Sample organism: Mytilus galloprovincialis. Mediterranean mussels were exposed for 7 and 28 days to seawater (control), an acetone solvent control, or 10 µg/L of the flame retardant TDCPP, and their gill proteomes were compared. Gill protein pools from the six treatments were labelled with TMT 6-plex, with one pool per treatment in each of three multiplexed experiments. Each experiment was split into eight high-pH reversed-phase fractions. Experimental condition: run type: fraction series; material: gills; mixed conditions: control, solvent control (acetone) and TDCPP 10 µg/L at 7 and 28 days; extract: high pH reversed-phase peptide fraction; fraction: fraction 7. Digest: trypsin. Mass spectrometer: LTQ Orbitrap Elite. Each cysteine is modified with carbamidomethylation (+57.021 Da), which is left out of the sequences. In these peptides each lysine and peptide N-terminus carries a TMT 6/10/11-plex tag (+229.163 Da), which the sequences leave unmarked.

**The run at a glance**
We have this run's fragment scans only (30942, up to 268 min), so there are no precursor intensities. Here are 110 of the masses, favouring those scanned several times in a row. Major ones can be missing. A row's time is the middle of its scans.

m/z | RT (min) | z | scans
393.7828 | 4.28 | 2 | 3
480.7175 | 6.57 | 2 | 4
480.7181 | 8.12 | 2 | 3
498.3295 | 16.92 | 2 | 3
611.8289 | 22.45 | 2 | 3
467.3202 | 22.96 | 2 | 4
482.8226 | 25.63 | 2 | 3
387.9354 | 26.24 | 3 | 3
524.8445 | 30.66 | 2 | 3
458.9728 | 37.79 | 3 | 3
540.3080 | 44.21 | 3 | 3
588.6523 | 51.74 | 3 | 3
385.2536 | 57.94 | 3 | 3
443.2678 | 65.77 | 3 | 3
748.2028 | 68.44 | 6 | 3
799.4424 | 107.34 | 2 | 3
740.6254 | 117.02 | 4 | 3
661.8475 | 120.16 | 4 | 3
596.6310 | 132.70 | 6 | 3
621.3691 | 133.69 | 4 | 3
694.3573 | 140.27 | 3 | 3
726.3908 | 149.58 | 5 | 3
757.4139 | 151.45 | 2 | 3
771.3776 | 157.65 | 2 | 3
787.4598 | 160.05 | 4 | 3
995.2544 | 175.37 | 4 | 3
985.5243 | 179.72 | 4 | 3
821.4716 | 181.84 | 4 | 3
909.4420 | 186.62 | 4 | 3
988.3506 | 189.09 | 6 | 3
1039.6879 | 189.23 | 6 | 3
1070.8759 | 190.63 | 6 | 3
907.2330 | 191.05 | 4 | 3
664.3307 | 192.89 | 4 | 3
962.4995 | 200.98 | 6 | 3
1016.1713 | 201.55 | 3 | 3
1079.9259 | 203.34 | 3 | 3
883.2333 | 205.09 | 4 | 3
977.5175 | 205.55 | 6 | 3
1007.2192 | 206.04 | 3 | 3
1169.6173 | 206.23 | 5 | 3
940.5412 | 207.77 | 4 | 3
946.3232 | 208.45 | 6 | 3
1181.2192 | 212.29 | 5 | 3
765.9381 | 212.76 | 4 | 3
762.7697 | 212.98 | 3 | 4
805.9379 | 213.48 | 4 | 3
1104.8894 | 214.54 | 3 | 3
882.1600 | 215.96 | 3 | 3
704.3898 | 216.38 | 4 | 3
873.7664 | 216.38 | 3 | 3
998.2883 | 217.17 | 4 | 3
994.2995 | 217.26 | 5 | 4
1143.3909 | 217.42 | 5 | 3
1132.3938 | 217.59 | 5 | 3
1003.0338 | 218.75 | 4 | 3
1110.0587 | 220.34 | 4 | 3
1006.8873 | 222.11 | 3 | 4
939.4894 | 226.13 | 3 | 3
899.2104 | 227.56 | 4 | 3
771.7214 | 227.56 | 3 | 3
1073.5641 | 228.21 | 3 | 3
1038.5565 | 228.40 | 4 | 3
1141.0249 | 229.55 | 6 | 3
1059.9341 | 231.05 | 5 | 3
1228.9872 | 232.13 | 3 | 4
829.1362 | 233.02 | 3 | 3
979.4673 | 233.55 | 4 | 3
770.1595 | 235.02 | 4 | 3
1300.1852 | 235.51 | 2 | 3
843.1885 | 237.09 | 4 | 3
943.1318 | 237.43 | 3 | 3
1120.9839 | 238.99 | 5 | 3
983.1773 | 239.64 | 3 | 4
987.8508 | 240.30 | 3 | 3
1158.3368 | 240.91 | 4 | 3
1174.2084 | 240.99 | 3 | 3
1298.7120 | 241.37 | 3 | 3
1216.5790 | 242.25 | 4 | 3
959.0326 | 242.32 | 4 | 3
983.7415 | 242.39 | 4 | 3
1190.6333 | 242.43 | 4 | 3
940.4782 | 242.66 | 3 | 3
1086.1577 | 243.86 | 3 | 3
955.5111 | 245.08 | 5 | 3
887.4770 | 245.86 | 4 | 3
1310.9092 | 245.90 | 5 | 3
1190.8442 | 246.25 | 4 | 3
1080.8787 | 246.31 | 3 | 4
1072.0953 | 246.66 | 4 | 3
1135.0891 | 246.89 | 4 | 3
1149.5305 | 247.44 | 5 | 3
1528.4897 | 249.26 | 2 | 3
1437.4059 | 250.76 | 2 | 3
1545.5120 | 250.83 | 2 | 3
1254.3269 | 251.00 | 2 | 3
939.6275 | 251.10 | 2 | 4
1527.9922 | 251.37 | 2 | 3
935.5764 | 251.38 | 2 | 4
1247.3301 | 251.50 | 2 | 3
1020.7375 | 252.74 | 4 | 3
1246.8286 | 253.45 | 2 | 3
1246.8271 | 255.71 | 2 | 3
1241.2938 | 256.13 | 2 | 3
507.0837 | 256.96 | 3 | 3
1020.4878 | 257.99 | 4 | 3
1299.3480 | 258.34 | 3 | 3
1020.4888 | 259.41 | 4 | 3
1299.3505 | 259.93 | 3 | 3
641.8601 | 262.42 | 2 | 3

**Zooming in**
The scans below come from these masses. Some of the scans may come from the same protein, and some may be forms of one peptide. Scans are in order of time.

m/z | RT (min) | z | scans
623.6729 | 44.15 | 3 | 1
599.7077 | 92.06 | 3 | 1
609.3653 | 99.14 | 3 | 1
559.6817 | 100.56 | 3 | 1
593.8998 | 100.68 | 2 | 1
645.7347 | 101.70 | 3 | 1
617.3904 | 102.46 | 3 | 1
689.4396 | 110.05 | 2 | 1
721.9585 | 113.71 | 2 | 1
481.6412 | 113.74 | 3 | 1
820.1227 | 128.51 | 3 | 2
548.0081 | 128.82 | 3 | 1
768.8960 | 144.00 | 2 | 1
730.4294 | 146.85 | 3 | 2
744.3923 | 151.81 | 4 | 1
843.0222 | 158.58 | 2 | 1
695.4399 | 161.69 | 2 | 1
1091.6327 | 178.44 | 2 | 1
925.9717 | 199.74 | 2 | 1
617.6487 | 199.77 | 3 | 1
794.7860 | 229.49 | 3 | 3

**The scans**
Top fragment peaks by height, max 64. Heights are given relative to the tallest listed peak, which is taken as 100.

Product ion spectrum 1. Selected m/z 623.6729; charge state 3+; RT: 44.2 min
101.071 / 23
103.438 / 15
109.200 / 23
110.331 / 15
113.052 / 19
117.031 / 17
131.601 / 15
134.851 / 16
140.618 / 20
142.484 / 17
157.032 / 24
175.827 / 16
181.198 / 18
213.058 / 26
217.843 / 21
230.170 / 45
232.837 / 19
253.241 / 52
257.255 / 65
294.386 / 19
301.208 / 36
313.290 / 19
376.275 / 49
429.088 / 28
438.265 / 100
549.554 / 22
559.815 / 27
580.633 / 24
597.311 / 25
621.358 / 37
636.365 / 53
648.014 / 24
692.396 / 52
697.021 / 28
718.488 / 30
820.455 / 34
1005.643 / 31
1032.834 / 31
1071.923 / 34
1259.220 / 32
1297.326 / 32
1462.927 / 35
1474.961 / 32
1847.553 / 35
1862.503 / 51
First choice: AHPTPSQTQANMK
Confidence: firm, 99%
Close rivals: none close
Source protein: Nucleoprotein TPR (MGAL_10B025619, A0A8B6CWX9)
Ion assignments: Imm-Q = 101.071, intact tag = 230.170, b1 = 301.208, y1 = 376.275, b2 = 438.265, y3 = 621.358, b4 = 636.365, y4 = 692.396, b6 = 820.455

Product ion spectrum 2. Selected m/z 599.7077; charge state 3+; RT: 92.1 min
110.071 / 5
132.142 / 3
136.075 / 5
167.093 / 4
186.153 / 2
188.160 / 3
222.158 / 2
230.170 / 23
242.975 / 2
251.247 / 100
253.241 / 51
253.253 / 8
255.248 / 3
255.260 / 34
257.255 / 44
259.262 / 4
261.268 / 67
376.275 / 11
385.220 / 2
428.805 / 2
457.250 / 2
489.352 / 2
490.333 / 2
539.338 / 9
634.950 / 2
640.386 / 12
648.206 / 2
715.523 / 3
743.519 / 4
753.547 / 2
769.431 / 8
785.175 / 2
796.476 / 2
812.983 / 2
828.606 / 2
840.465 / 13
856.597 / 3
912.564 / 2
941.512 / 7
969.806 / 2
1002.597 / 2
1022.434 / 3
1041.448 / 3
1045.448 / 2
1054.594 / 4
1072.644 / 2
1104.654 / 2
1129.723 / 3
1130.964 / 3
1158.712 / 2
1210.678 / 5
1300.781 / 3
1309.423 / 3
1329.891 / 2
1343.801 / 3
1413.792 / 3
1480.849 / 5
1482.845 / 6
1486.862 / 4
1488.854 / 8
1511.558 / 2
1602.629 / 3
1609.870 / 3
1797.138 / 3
First choice: KGVLTAETYK
Confidence: firm, 99%
Close rivals: none close
Source protein: BTB domain-containing protein (MGAL_10B010197, A0A8B6E325)
Ion assignments: Imm-Y = 136.075, intact tag = 230.170, y1 = 376.275, y4++ = 385.220, b4++ = 428.805, y2 = 539.338, y3 = 640.386, a3 = 715.523, b3 = 743.519, y4 = 769.431, a4 = 828.606, y5 = 840.465, b4 = 856.597, y6 = 941.512, y7 = 1054.594, y9 = 1210.678

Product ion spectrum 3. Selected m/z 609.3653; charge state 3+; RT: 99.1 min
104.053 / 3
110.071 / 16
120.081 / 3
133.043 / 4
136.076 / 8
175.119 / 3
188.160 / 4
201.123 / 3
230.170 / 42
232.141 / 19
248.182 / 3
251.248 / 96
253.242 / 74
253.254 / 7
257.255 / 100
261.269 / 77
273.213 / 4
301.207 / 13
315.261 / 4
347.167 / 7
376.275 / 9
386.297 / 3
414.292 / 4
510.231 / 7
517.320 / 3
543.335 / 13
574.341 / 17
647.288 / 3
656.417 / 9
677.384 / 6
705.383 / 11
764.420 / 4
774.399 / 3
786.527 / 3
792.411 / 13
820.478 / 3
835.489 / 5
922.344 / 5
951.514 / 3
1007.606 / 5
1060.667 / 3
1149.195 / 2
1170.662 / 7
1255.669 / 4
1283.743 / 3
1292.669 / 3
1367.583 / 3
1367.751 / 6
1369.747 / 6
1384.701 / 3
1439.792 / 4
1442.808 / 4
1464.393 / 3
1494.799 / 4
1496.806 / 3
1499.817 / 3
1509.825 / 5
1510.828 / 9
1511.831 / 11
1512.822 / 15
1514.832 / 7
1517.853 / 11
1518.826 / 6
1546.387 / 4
First choice: ALELYCNKK
Confidence: good, 90%
Close rivals: none close
Source protein: Tripartite motif-containing protein 2/3 (MGAL_10B011758, A0A8B6E6E7)
Ion assignments: Imm-C(cam) = 133.043, Imm-Y = 136.076, intact tag = 230.170, a1 = 273.213, b1 = 301.207, y1 = 376.275, a2 = 386.297, b2 = 414.292, b3 = 543.335, b4 = 656.417, y4 = 1007.606, y5 = 1170.662, y6 = 1283.743

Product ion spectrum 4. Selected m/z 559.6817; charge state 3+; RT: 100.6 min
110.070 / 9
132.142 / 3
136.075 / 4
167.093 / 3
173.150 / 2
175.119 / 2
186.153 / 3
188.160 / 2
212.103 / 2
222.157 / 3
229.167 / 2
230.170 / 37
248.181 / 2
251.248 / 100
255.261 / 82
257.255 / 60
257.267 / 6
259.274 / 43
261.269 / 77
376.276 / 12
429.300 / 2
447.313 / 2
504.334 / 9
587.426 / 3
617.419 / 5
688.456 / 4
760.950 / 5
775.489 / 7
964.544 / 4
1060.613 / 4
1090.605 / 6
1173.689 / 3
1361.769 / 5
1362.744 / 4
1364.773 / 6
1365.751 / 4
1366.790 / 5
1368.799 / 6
First choice: KWESALQK
Confidence: good, 90%
Close rivals: none close
Source protein: Dynein regulatry complex protein 1 (MGAL_10B004609, A0A8B6DGU4)
Ion assignments: intact tag = 230.170, y1 = 376.276, y2 = 504.334, b1 = 587.426, y3 = 617.419, y4 = 688.456, y5 = 775.489, b5 = 1060.613, y7 = 1090.605, b6 = 1173.689

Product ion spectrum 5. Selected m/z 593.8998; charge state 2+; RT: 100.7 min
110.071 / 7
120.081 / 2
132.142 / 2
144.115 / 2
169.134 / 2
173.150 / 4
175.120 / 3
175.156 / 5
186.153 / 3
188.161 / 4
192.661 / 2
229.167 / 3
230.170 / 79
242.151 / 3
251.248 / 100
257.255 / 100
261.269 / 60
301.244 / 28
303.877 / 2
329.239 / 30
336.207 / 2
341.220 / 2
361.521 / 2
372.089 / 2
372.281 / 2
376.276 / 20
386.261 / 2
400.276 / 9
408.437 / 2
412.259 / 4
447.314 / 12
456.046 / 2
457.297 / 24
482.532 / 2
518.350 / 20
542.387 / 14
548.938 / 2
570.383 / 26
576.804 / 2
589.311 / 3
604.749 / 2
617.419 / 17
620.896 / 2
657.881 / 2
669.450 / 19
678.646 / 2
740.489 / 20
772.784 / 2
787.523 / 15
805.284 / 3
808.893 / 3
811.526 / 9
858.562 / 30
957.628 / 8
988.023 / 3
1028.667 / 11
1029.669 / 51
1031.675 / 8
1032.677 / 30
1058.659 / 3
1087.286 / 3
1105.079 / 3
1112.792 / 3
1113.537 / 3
First choice: VAGIVAAK
Confidence: firm, 99%
Close rivals: none close
Source protein: P/Homo B domain-containing protein (MGAL_10B091026, A0A8B6F6W8)
Ion assignments: intact tag = 230.170, internal AGI = 242.151, a1 = 301.244, b1 = 329.239, internal AGIV = 341.220, a2 = 372.281, y1 = 376.276, b2 = 400.276, y2 = 447.314, b3 = 457.297, y3 = 518.350, a4 = 542.387, b4 = 570.383, y4 = 617.419, b5 = 669.450, b6 = 740.489, y6 = 787.523, b7 = 811.526, y7 = 858.562

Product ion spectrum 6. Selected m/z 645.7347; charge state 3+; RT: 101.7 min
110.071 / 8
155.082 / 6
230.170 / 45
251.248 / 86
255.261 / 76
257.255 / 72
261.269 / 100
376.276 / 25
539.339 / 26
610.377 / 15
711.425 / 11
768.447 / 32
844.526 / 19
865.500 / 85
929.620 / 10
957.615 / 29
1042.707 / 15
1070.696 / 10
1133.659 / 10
First choice: KQELLPGTAYK
Confidence: firm, 99%
Close rivals: none close
Source protein: Host cell factor (MGAL_10B076737, A0A8B6BJE7)
Ion assignments: intact tag = 230.170, y1 = 376.276, y2 = 539.339, y3 = 610.377, y4 = 711.425, y5 = 768.447, b3 = 844.526, y6 = 865.500, a4 = 929.620, b4 = 957.615, a5 = 1042.707, b5 = 1070.696

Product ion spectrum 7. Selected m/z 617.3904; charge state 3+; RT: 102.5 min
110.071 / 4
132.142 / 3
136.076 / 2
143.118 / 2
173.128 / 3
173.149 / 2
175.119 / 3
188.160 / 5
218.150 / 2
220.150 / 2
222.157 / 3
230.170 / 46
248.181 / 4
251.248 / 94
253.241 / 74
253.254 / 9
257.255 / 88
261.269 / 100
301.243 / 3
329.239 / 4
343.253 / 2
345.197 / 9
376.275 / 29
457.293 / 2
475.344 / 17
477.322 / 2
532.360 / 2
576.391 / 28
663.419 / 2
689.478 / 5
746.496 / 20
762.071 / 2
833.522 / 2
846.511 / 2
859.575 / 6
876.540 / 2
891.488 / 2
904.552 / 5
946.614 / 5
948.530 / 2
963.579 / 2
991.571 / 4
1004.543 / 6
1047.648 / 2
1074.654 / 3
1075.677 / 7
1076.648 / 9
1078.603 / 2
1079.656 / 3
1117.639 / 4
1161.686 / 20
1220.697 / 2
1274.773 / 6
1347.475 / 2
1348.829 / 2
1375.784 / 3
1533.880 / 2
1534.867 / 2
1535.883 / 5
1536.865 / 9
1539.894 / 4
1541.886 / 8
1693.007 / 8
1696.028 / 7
First choice: DKTTSLGITVK
Confidence: firm, 99%
Close rivals: none close
Source protein: MAGUK p55 subfamily member 6 (MGAL_10B005294, A0A8B6DCW7)
Ion assignments: intact tag = 230.170, b1 = 345.197, y1 = 376.275, y2 = 475.344, y3 = 576.391, y4 = 689.478, y5 = 746.496, y6 = 859.575, b4 = 904.552, y7 = 946.614, b5 = 991.571, y8 = 1047.648, b7 = 1161.686, b8 = 1274.773

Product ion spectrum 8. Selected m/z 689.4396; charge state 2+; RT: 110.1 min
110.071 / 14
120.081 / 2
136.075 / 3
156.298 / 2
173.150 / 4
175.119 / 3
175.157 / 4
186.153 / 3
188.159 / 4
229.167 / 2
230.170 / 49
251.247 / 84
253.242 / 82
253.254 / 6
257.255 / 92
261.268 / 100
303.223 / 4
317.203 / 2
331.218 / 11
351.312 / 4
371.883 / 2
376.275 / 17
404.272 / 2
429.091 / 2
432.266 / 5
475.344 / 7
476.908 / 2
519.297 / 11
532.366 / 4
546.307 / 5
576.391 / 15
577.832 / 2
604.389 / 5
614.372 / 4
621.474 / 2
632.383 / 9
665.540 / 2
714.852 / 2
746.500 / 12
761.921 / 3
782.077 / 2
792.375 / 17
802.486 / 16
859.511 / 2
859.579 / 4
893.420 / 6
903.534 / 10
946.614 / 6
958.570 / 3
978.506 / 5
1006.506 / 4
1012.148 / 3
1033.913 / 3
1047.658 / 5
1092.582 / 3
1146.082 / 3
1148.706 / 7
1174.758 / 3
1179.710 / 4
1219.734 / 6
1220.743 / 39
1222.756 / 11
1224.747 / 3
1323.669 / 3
Compared with scan 7, this peptide measures about 472.28 Da lighter. Recurring here: scan 7's y1, y2, y3, y5, y6, y7 and y8. Moved by the same mass: that scan's b4 to 432.266 (b2 here), b5 to 519.297 (b3 here), b8 to 802.486 (b6 here).
First choice: TTSLGITVK
Confidence: firm, 99%
Close rivals: none close
Source protein: MAGUK p55 subfamily member 6 (MGAL_10B005294, A0A8B6DCW7)
Ion assignments: intact tag = 230.170, a1 = 303.223, b1 = 331.218, y1 = 376.275, a2 = 404.272, b2 = 432.266, y2 = 475.344, b3 = 519.297, y3 = 576.391, a4 = 604.389, b4-H2O = 614.372, b4 = 632.383, y5 = 746.500, b6 = 802.486, y6 = 859.579, b7 = 903.534, y7 = 946.614, y8 = 1047.658

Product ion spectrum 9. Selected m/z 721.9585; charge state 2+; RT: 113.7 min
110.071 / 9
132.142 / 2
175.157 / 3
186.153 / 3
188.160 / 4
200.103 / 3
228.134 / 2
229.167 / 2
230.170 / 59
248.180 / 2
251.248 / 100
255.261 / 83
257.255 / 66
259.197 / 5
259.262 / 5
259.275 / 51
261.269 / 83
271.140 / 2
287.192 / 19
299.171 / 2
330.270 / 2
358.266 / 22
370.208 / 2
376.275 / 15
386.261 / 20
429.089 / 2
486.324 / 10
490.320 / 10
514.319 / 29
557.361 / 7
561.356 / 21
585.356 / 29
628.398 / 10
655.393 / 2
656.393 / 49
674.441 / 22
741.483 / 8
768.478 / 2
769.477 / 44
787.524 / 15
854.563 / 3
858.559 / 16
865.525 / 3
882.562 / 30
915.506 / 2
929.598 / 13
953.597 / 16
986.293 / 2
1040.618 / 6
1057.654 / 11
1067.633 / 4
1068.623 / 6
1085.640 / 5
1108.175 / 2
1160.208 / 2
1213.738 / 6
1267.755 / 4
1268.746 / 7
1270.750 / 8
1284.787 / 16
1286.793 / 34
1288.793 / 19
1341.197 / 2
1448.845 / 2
First choice: GVQAALLANK
Confidence: firm, 99%
Close rivals: none close
Source protein: Adenylate kinase (MGAL_10B092028, A0A8B6H7L7)
Ion assignments: intact tag = 230.170, a1 = 259.197, internal QAA = 271.140, b1 = 287.192, internal VQA = 299.171, a2 = 358.266, internal VQAA = 370.208, y1 = 376.275, b2 = 386.261, a3 = 486.324, y2 = 490.320, b3 = 514.319, a4 = 557.361, y3 = 561.356, b4 = 585.356, a5 = 628.398, b5 = 656.393, y4 = 674.441, a6 = 741.483, b6 = 769.477, y5 = 787.524, a7 = 854.563, y6 = 858.559, b7 = 882.562, y7 = 929.598, b8 = 953.597, y8 = 1057.654, b9 = 1067.633

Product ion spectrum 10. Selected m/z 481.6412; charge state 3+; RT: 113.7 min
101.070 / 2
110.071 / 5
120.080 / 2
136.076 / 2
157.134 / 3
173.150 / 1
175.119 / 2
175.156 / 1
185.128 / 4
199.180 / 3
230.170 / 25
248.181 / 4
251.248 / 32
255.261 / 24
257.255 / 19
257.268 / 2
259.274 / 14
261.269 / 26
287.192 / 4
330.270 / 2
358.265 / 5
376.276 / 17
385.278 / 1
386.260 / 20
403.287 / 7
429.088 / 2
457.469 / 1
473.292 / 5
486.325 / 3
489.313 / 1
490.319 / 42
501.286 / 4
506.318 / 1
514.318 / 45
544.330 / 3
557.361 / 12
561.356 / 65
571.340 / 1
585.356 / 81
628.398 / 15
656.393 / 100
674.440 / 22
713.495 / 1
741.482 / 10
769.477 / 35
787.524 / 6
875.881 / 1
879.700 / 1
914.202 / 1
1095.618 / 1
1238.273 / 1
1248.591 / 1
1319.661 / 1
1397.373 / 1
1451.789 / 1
The same neutral mass as scan 9, in a different charge state and at about the same time. Recurring here: scan 9's b4, b5, b6, y1, y2, y3, y4 and y5.
First choice: GVQAALLANK
Confidence: firm, 99%
Close rivals: none close
Source protein: Adenylate kinase (MGAL_10B092028, A0A8B6H7L7)
Ion assignments: Imm-Q = 101.070, internal AL-CO = 157.134, internal AL = 185.128, intact tag = 230.170, b1 = 287.192, a2 = 358.265, y1 = 376.276, b2 = 386.260, y2-NH3 = 473.292, a3 = 486.325, y2 = 490.319, b3 = 514.318, y3-NH3 = 544.330, a4 = 557.361, y3 = 561.356, b4 = 585.356, a5 = 628.398, b5 = 656.393, y4 = 674.440, a6 = 741.482, b6 = 769.477, y5 = 787.524

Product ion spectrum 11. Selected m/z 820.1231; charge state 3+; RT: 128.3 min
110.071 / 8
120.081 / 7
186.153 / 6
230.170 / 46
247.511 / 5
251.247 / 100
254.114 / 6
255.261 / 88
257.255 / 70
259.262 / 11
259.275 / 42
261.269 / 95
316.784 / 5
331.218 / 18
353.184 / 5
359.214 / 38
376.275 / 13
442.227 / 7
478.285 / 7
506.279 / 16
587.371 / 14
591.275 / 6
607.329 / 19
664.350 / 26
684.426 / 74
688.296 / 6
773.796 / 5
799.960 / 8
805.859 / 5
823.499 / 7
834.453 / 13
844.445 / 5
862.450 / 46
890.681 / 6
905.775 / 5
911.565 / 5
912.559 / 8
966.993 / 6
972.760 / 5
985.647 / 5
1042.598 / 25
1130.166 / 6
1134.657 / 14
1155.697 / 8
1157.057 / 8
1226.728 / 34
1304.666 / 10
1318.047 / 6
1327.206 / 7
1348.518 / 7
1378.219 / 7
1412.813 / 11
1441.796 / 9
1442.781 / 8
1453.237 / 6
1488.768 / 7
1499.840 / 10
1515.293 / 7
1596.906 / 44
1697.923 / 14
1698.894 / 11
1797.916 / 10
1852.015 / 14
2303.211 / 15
First choice: EFTGPTPSSVAIMARPPNK
Confidence: firm, 99%
Close rivals: none close
Source protein: Cilia- and flagella-associated protein 53 (MGAL_10B045798, A0A8B6BL13)
Ion assignments: Imm-F = 120.081, intact tag = 230.170, a1 = 331.218, internal GPTP = 353.184, b1 = 359.214, y1 = 376.275, internal PSSVA = 442.227, a2 = 478.285, b2 = 506.279, y3 = 587.371, b3 = 607.329, b4 = 664.350, y4 = 684.426, y5-NH3 = 823.499, a6 = 834.453, b6-H2O = 844.445, b6 = 862.450, y6 = 911.565, y7 = 1042.598, y8 = 1155.697, y9 = 1226.728, y11 = 1412.813, y12 = 1499.840, y13 = 1596.906, y16 = 1852.015

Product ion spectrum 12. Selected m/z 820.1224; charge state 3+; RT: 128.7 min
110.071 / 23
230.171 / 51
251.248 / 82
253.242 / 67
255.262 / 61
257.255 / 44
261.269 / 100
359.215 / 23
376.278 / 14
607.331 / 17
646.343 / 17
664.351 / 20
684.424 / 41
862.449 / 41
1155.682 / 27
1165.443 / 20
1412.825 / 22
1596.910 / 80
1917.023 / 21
Same precursor as scan 11 and at about the same time. Shared peaks include scan 11's b3, b4, b6, y1, y4, y8, y11 and y13.
First choice: EFTGPTPSSVAIMARPPNK
Confidence: good, 90%
Close rivals: none close
Source protein: Cilia- and flagella-associated protein 53 (MGAL_10B045798, A0A8B6BL13)
Ion assignments: intact tag = 230.171, b1 = 359.215, y1 = 376.278, b3 = 607.331, b4-H2O = 646.343, b4 = 664.351, y4 = 684.424, b6 = 862.449, y8 = 1155.682, y11 = 1412.825, y13 = 1596.910

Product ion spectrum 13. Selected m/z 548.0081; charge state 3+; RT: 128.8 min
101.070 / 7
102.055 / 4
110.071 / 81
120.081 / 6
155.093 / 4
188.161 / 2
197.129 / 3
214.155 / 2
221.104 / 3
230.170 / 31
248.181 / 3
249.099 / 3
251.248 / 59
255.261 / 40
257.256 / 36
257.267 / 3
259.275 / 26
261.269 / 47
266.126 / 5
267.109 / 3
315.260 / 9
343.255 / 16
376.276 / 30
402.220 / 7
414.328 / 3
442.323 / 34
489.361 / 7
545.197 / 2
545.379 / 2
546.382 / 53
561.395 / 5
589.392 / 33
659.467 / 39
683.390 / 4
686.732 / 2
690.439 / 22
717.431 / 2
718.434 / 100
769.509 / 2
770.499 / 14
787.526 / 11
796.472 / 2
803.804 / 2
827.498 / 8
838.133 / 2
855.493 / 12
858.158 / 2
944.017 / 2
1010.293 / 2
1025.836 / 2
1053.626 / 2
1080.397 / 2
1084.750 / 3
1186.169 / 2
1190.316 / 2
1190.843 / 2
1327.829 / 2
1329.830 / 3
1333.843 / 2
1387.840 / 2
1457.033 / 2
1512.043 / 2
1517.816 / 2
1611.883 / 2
First choice: IVFEHQLGLK
Confidence: firm, 99%
Close rivals: none close
Source protein: Dynein regulatry complex protein 1 (MGAL_10B004609, A0A8B6DGU4)
Ion assignments: Imm-Q = 101.070, Imm-E = 102.055, Imm-H = 110.071, Imm-F = 120.081, intact tag = 230.170, internal EH-H2O = 249.099, internal HQ = 266.126, internal EH = 267.109, a1 = 315.260, b1 = 343.255, y1 = 376.276, a2 = 414.328, b2 = 442.323, y2 = 489.361, y3 = 546.382, a3 = 561.395, b3 = 589.392, y4 = 659.467, a4 = 690.439, b4 = 718.434, y5-NH3 = 770.499, y5 = 787.526, a5 = 827.498, b5 = 855.493, y7 = 1053.626

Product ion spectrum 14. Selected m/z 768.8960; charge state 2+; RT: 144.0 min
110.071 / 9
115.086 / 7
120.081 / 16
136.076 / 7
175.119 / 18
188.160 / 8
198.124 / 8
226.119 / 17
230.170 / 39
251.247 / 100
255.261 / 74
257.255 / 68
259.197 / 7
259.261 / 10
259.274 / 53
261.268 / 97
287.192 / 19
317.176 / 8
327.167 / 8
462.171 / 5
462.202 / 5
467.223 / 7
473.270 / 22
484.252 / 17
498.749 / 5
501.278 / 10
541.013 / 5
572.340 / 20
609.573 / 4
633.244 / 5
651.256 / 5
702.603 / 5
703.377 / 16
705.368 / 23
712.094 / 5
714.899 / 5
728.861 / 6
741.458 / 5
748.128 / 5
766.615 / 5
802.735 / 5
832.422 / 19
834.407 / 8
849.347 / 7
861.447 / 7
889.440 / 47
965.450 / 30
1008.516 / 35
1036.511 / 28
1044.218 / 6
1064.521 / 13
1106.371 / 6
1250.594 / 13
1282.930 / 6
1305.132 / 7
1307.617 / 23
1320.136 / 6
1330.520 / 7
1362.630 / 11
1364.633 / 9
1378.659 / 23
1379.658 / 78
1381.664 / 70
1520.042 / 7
First choice: GWVMEGFPQTR
Confidence: firm, 99%
Close rivals: none close
Source protein: Adenylate kinase (MGAL_10B092028, A0A8B6H7L7)
Ion assignments: Imm-F = 120.081, y1 = 175.119, intact tag = 230.170, a1 = 259.197, b1 = 287.192, internal PQT = 327.167, b2 = 473.270, y4-NH3 = 484.252, y4 = 501.278, b3 = 572.340, b4 = 703.377, y6 = 705.368, b5 = 832.422, y7 = 834.407, a6 = 861.447, b6 = 889.440, y8 = 965.450, a7 = 1008.516, b7 = 1036.511, y9 = 1064.521, y10 = 1250.594

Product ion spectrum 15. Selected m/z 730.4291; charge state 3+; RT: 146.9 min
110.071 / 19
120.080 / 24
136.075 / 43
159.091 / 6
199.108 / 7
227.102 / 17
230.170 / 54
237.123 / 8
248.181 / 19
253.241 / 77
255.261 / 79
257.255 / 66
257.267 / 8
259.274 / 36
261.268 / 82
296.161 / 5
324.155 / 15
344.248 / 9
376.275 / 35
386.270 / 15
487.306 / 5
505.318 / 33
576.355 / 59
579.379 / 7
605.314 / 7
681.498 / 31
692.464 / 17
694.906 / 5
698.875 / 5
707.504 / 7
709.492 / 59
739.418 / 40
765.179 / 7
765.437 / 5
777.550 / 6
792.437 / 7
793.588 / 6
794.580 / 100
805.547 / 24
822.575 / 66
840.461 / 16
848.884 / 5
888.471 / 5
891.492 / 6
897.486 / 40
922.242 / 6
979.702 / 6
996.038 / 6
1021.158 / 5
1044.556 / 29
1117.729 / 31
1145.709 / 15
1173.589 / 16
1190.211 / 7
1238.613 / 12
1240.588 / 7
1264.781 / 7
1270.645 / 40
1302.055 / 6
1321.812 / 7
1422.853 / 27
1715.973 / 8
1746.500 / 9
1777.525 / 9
First choice: RPLLIPPEFGTYAEK
Confidence: firm, 99%
Close rivals: none close
Source protein: Adenylate kinase (MGAL_10B092028, A0A8B6H7L7)
Ion assignments: Imm-F = 120.080, Imm-Y = 136.075, internal PE-CO = 199.108, internal PE = 227.102, intact tag = 230.170, internal PPE = 324.155, y1 = 376.275, b1 = 386.270, y2-H2O = 487.306, y2 = 505.318, y3 = 576.355, b3-NH3 = 579.379, a4 = 681.498, b4-NH3 = 692.464, b4 = 709.492, y4 = 739.418, a5 = 794.580, b5-NH3 = 805.547, b5 = 822.575, y5 = 840.461, y6 = 897.486, y7 = 1044.556, y8 = 1173.589, y9 = 1270.645

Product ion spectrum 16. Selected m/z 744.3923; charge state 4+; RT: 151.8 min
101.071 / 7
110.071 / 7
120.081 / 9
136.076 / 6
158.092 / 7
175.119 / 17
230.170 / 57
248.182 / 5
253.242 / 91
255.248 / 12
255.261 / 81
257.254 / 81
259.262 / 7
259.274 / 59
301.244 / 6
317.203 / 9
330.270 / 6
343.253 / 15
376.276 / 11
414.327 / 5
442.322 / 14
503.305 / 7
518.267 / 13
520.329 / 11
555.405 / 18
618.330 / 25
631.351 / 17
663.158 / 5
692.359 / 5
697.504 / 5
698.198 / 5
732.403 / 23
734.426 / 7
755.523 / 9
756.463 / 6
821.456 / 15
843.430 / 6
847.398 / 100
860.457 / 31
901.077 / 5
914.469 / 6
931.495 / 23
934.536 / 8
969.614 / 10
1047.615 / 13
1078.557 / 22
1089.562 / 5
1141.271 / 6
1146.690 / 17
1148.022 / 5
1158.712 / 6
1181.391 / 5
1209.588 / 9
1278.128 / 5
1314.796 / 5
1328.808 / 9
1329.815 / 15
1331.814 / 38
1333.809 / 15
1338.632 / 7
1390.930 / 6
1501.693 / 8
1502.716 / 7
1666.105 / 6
First choice: SVSDNDIRKYEMFAQTLQQSR
Confidence: firm, 99%
Close rivals: none close
Source protein: Transitional endoplasmic reticulum ATPase (MGAL_10B073396, A0A8B6DJV9)
Ion assignments: Imm-Q = 101.071, Imm-F = 120.081, Imm-Y = 136.076, y1-NH3 = 158.092, y1 = 175.119, intact tag = 230.170, b1 = 317.203, b3 = 503.305, y4 = 518.267, b4 = 618.330, y5 = 631.351, y6 = 732.403, y7-NH3 = 843.430, b6 = 847.398, y7 = 860.457, y8-NH3 = 914.469, y8 = 931.495, y9 = 1078.557, y10 = 1209.588, y11 = 1338.632, y12 = 1501.693
Probable co-eluting peptide: LVLISVDGSK/2 at m/z 744.97, with y1 = 376.276, b2 = 442.322, y3 = 520.329, b3 = 555.405, y5 = 734.426, b5 = 755.523, y6 = 821.456, y7 = 934.536, b7 = 969.614, y9 = 1146.690

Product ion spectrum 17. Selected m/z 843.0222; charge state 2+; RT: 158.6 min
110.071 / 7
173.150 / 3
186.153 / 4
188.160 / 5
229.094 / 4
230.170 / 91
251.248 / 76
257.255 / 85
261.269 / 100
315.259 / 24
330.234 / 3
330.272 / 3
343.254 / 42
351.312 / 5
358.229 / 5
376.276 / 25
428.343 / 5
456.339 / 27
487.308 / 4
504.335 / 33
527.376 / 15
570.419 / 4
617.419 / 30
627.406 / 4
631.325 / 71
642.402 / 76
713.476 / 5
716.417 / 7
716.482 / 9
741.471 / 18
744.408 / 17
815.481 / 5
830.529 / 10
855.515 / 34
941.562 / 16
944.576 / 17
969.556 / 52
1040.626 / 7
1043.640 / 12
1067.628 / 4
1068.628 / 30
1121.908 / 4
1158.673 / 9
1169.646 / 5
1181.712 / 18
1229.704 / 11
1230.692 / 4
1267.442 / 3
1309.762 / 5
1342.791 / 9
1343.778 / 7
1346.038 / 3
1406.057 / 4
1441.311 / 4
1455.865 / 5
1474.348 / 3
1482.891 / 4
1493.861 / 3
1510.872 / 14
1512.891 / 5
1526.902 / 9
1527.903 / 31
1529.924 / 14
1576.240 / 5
First choice: LLADVNNVIQK
Confidence: firm, 99%
Close rivals: none close
Source protein: MAGUK p55 subfamily member 6 (MGAL_10B005294, A0A8B6DCW7)
Ion assignments: internal NN = 229.094, intact tag = 230.170, a1 = 315.259, b1 = 343.254, y1 = 376.276, a2 = 428.343, b2 = 456.339, y2-NH3 = 487.308, y2 = 504.335, b3 = 527.376, y3 = 617.419, b4 = 642.402, a5 = 713.476, y4 = 716.482, b5 = 741.471, y5 = 830.529, b6 = 855.515, a7 = 941.562, y6 = 944.576, b7 = 969.556, a8 = 1040.626, y7 = 1043.640, b8 = 1068.628, y8 = 1158.673, b9 = 1181.712, y9 = 1229.704, b10 = 1309.762, y10 = 1342.791

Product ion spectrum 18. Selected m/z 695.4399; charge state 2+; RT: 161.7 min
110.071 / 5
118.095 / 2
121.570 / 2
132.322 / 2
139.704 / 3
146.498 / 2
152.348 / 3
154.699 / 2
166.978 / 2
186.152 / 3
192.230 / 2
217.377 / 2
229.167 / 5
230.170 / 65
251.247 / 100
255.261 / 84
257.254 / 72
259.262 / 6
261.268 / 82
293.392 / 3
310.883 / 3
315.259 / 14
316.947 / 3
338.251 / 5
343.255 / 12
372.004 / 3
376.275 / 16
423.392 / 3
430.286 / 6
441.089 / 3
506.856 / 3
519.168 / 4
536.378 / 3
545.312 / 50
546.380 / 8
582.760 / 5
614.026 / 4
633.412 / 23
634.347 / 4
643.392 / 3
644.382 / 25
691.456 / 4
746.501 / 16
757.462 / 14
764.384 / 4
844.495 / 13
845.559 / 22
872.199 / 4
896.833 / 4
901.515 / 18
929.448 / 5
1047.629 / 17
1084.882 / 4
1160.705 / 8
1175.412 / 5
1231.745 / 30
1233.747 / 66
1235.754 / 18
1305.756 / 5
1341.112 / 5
First choice: LSDVLSGLK
Confidence: firm, 99%
Close rivals: none close
Source protein: Dynein regulatry complex protein 1 (MGAL_10B004609, A0A8B6DGU4)
Ion assignments: intact tag = 230.170, a1 = 315.259, b1 = 343.255, y1 = 376.275, b2 = 430.286, b3 = 545.312, y3 = 546.380, y4 = 633.412, b4 = 644.382, y5 = 746.501, b5 = 757.462, b6 = 844.495, y6 = 845.559, b7 = 901.515, y8 = 1047.629

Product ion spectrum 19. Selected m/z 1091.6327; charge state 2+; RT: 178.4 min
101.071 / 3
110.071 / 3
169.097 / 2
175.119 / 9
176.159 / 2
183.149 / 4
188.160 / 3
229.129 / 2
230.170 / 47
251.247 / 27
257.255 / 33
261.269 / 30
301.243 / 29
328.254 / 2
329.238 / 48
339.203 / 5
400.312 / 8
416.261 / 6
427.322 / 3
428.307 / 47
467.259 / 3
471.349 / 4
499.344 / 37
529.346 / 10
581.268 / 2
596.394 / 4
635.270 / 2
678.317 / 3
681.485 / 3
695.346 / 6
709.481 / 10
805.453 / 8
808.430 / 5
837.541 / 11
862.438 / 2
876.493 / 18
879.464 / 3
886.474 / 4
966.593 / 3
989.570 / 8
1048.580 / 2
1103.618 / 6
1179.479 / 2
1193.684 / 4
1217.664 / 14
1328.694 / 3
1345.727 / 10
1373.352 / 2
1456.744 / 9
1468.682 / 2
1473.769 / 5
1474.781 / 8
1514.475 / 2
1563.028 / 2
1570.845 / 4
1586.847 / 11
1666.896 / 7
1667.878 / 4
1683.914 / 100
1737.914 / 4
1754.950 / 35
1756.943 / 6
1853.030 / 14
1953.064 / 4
First choice: VVAPLQQNNIAFEIGIAR
Confidence: firm, 99%
Close rivals: none close
Source protein: Tripartite motif-containing protein 2/3 (MGAL_10B011758, A0A8B6E6E7)
Ion assignments: Imm-Q = 101.071, internal AP = 169.097, y1 = 175.119, y2-NH3 = 229.129, intact tag = 230.170, a1 = 301.243, b1 = 329.238, internal PLQ = 339.203, a2 = 400.312, y4 = 416.261, b2 = 428.307, internal PLQQ = 467.259, a3 = 471.349, b3 = 499.344, y5 = 529.346, b4 = 596.394, a5 = 681.485, internal PLQQNN = 695.346, b5 = 709.481, y7 = 805.453, b6 = 837.541, y8 = 876.493, y9 = 989.570, y10 = 1103.618, b9 = 1193.684, y11 = 1217.664, y12-NH3 = 1328.694, y12 = 1345.727, y13-NH3 = 1456.744, y13 = 1473.769, y13 isotope = 1474.781, y14 = 1586.847, y15-NH3 = 1666.896, y15 = 1683.914, y16-NH3 = 1737.914, y16 = 1754.950

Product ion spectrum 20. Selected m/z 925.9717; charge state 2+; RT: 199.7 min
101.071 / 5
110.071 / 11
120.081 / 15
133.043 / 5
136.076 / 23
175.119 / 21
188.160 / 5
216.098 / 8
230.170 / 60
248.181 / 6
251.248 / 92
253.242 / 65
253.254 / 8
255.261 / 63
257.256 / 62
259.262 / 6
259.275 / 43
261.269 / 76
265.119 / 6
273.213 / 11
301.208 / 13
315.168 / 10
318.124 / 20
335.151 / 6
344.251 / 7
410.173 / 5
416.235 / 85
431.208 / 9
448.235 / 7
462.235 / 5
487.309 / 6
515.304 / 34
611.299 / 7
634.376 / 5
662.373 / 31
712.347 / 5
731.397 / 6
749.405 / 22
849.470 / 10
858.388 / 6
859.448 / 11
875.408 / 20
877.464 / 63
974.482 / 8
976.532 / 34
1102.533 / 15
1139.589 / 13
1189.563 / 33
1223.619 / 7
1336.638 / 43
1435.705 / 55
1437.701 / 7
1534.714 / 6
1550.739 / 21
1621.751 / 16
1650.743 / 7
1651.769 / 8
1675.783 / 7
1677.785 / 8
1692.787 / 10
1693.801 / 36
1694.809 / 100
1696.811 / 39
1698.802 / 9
First choice: ADVFSQVYTYLCR
Confidence: firm, 99%
Close rivals: none close
Source protein: Adenylate kinase (MGAL_10B092028, A0A8B6H7L7)
Ion assignments: Imm-Q = 101.071, Imm-F = 120.081, Imm-C(cam) = 133.043, Imm-Y = 136.076, y1 = 175.119, internal SQ = 216.098, intact tag = 230.170, internal YT = 265.119, a1 = 273.213, b1 = 301.208, internal SQV = 315.168, y2-NH3 = 318.124, y2 = 335.151, b2 = 416.235, y3-NH3 = 431.208, y3 = 448.235, internal VFSQ = 462.235, a3 = 487.309, b3 = 515.304, y4 = 611.299, a4 = 634.376, b4 = 662.373, y5 = 712.347, b5-H2O = 731.397, b5 = 749.405, a6 = 849.470, y6-NH3 = 858.388, b6-H2O = 859.448, y6 = 875.408, b6 = 877.464, y7 = 974.482, b7 = 976.532, y8 = 1102.533, b8 = 1139.589, y9 = 1189.563, b9-NH3 = 1223.619, y10 = 1336.638, y11 = 1435.705, y12 = 1550.739

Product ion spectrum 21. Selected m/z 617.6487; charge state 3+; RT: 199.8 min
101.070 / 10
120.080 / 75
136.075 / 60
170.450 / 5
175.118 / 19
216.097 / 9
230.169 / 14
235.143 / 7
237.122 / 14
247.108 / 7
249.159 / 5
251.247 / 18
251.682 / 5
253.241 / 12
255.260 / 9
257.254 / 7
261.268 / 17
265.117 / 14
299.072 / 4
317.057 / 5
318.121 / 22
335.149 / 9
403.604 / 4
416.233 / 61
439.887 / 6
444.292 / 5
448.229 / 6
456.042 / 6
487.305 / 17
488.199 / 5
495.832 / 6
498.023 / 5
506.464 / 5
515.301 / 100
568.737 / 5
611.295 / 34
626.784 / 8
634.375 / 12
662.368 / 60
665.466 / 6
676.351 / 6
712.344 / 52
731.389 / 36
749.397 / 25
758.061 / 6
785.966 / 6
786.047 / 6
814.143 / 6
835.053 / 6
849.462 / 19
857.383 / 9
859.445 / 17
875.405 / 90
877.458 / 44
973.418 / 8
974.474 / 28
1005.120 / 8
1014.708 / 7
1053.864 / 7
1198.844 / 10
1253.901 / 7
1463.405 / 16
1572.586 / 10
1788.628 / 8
The same neutral mass as scan 20, at another charge and at about the same time. The peaks in common include scan 20's b6, y1, y2, y3, y4, y5, y6 and y7.
First choice: ADVFSQVYTYLCR
Confidence: firm, 99%
Close rivals: none close
Source protein: Adenylate kinase (MGAL_10B092028, A0A8B6H7L7)
Ion assignments: Imm-Q = 101.070, Imm-F = 120.080, Imm-Y = 136.075, y1 = 175.118, internal SQ = 216.097, intact tag = 230.169, internal YT-CO = 237.122, internal YT-H2O = 247.108, internal YT = 265.117, y2-NH3 = 318.121, y2 = 335.149, b2 = 416.233, y3 = 448.229, a3 = 487.305, b3 = 515.301, y4 = 611.295, a4 = 634.375, b4 = 662.368, y5 = 712.344, b5-H2O = 731.389, b5 = 749.397, a6 = 849.462, b6-H2O = 859.445, y6 = 875.405, b6 = 877.458, y7 = 974.474

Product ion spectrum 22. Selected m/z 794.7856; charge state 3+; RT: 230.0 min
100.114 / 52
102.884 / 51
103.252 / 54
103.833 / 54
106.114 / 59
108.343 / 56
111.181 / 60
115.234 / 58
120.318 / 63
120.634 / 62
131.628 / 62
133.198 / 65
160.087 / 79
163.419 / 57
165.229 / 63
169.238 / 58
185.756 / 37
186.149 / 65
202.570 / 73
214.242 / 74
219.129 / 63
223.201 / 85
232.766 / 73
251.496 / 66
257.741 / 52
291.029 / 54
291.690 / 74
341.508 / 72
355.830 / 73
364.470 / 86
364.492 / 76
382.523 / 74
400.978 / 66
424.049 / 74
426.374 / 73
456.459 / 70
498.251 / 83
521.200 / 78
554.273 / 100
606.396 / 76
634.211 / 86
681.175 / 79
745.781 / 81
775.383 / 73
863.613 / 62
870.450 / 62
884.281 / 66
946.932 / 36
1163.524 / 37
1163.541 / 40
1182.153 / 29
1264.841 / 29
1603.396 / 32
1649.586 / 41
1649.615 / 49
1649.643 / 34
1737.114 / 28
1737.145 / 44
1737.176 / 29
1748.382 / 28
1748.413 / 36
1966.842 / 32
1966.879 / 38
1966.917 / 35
First choice: unknown

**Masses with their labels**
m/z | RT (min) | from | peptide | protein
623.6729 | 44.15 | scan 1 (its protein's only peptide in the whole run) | AHPTPSQTQANMK | Nucleoprotein TPR (A0A8B6CWX9) (rests on one peptide)
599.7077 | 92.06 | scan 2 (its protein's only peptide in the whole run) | KGVLTAETYK | BTB domain-containing protein (A0A8B6E325) (rests on one peptide)
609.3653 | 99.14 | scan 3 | ALELYCNKK | Tripartite motif-containing protein 2/3 (A0A8B6E6E7)
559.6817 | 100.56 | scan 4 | KWESALQK | Dynein regulatry complex protein 1 (A0A8B6DGU4)
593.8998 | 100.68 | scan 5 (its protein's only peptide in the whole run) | VAGIVAAK | P/Homo B domain-containing protein (A0A8B6F6W8) (rests on one peptide)
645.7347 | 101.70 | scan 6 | KQELLPGTAYK | Host cell factor (A0A8B6BJE7)
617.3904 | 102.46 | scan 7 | DKTTSLGITVK | MAGUK p55 subfamily member 6 (A0A8B6DCW7)
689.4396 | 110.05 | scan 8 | TTSLGITVK | MAGUK p55 subfamily member 6 (A0A8B6DCW7)
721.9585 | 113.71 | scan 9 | GVQAALLANK | Adenylate kinase (A0A8B6H7L7)
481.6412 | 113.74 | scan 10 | GVQAALLANK | Adenylate kinase (A0A8B6H7L7)
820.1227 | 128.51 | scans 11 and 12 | EFTGPTPSSVAIMARPPNK | Cilia- and flagella-associated protein 53 (A0A8B6BL13)
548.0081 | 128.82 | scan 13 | IVFEHQLGLK | Dynein regulatry complex protein 1 (A0A8B6DGU4)
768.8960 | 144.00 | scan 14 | GWVMEGFPQTR | Adenylate kinase (A0A8B6H7L7)
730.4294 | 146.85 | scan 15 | RPLLIPPEFGTYAEK | Adenylate kinase (A0A8B6H7L7)
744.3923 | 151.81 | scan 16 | SVSDNDIRKYEMFAQTLQQSR | Transitional endoplasmic reticulum ATPase (A0A8B6DJV9)
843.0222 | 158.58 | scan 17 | LLADVNNVIQK | MAGUK p55 subfamily member 6 (A0A8B6DCW7)
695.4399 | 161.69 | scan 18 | LSDVLSGLK | Dynein regulatry complex protein 1 (A0A8B6DGU4)
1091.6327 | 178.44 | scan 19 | VVAPLQQNNIAFEIGIAR | Tripartite motif-containing protein 2/3 (A0A8B6E6E7)
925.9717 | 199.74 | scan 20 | ADVFSQVYTYLCR | Adenylate kinase (A0A8B6H7L7)
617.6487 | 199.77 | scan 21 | ADVFSQVYTYLCR | Adenylate kinase (A0A8B6H7L7)
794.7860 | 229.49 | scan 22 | unlabelled | -

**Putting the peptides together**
- Scans 3 and 19: 2 peptides of Tripartite motif-containing protein 2/3 (MGAL_10B011758, A0A8B6E6E7). These scans cover residues 280-288 and 706-723 of its 845 residues.
- Scans 4, 13 and 18: 3 peptides of Dynein regulatry complex protein 1 (MGAL_10B004609, A0A8B6DGU4). These scans cover residues 127-134, 331-339 and 409-418 of its 735 residues.
- Scans 7, 8 and 17: 3 peptides of MAGUK p55 subfamily member 6 (MGAL_10B005294, A0A8B6DCW7). These scans cover residues 75-85 and 152-162 of its 569 residues.
- Scans 9, 10, 14, 15, 20 and 21: 4 peptides of Adenylate kinase (MGAL_10B092028, A0A8B6H7L7). These scans cover residues 6-20, 135-145, 247-259 and 282-291 of its 479 residues.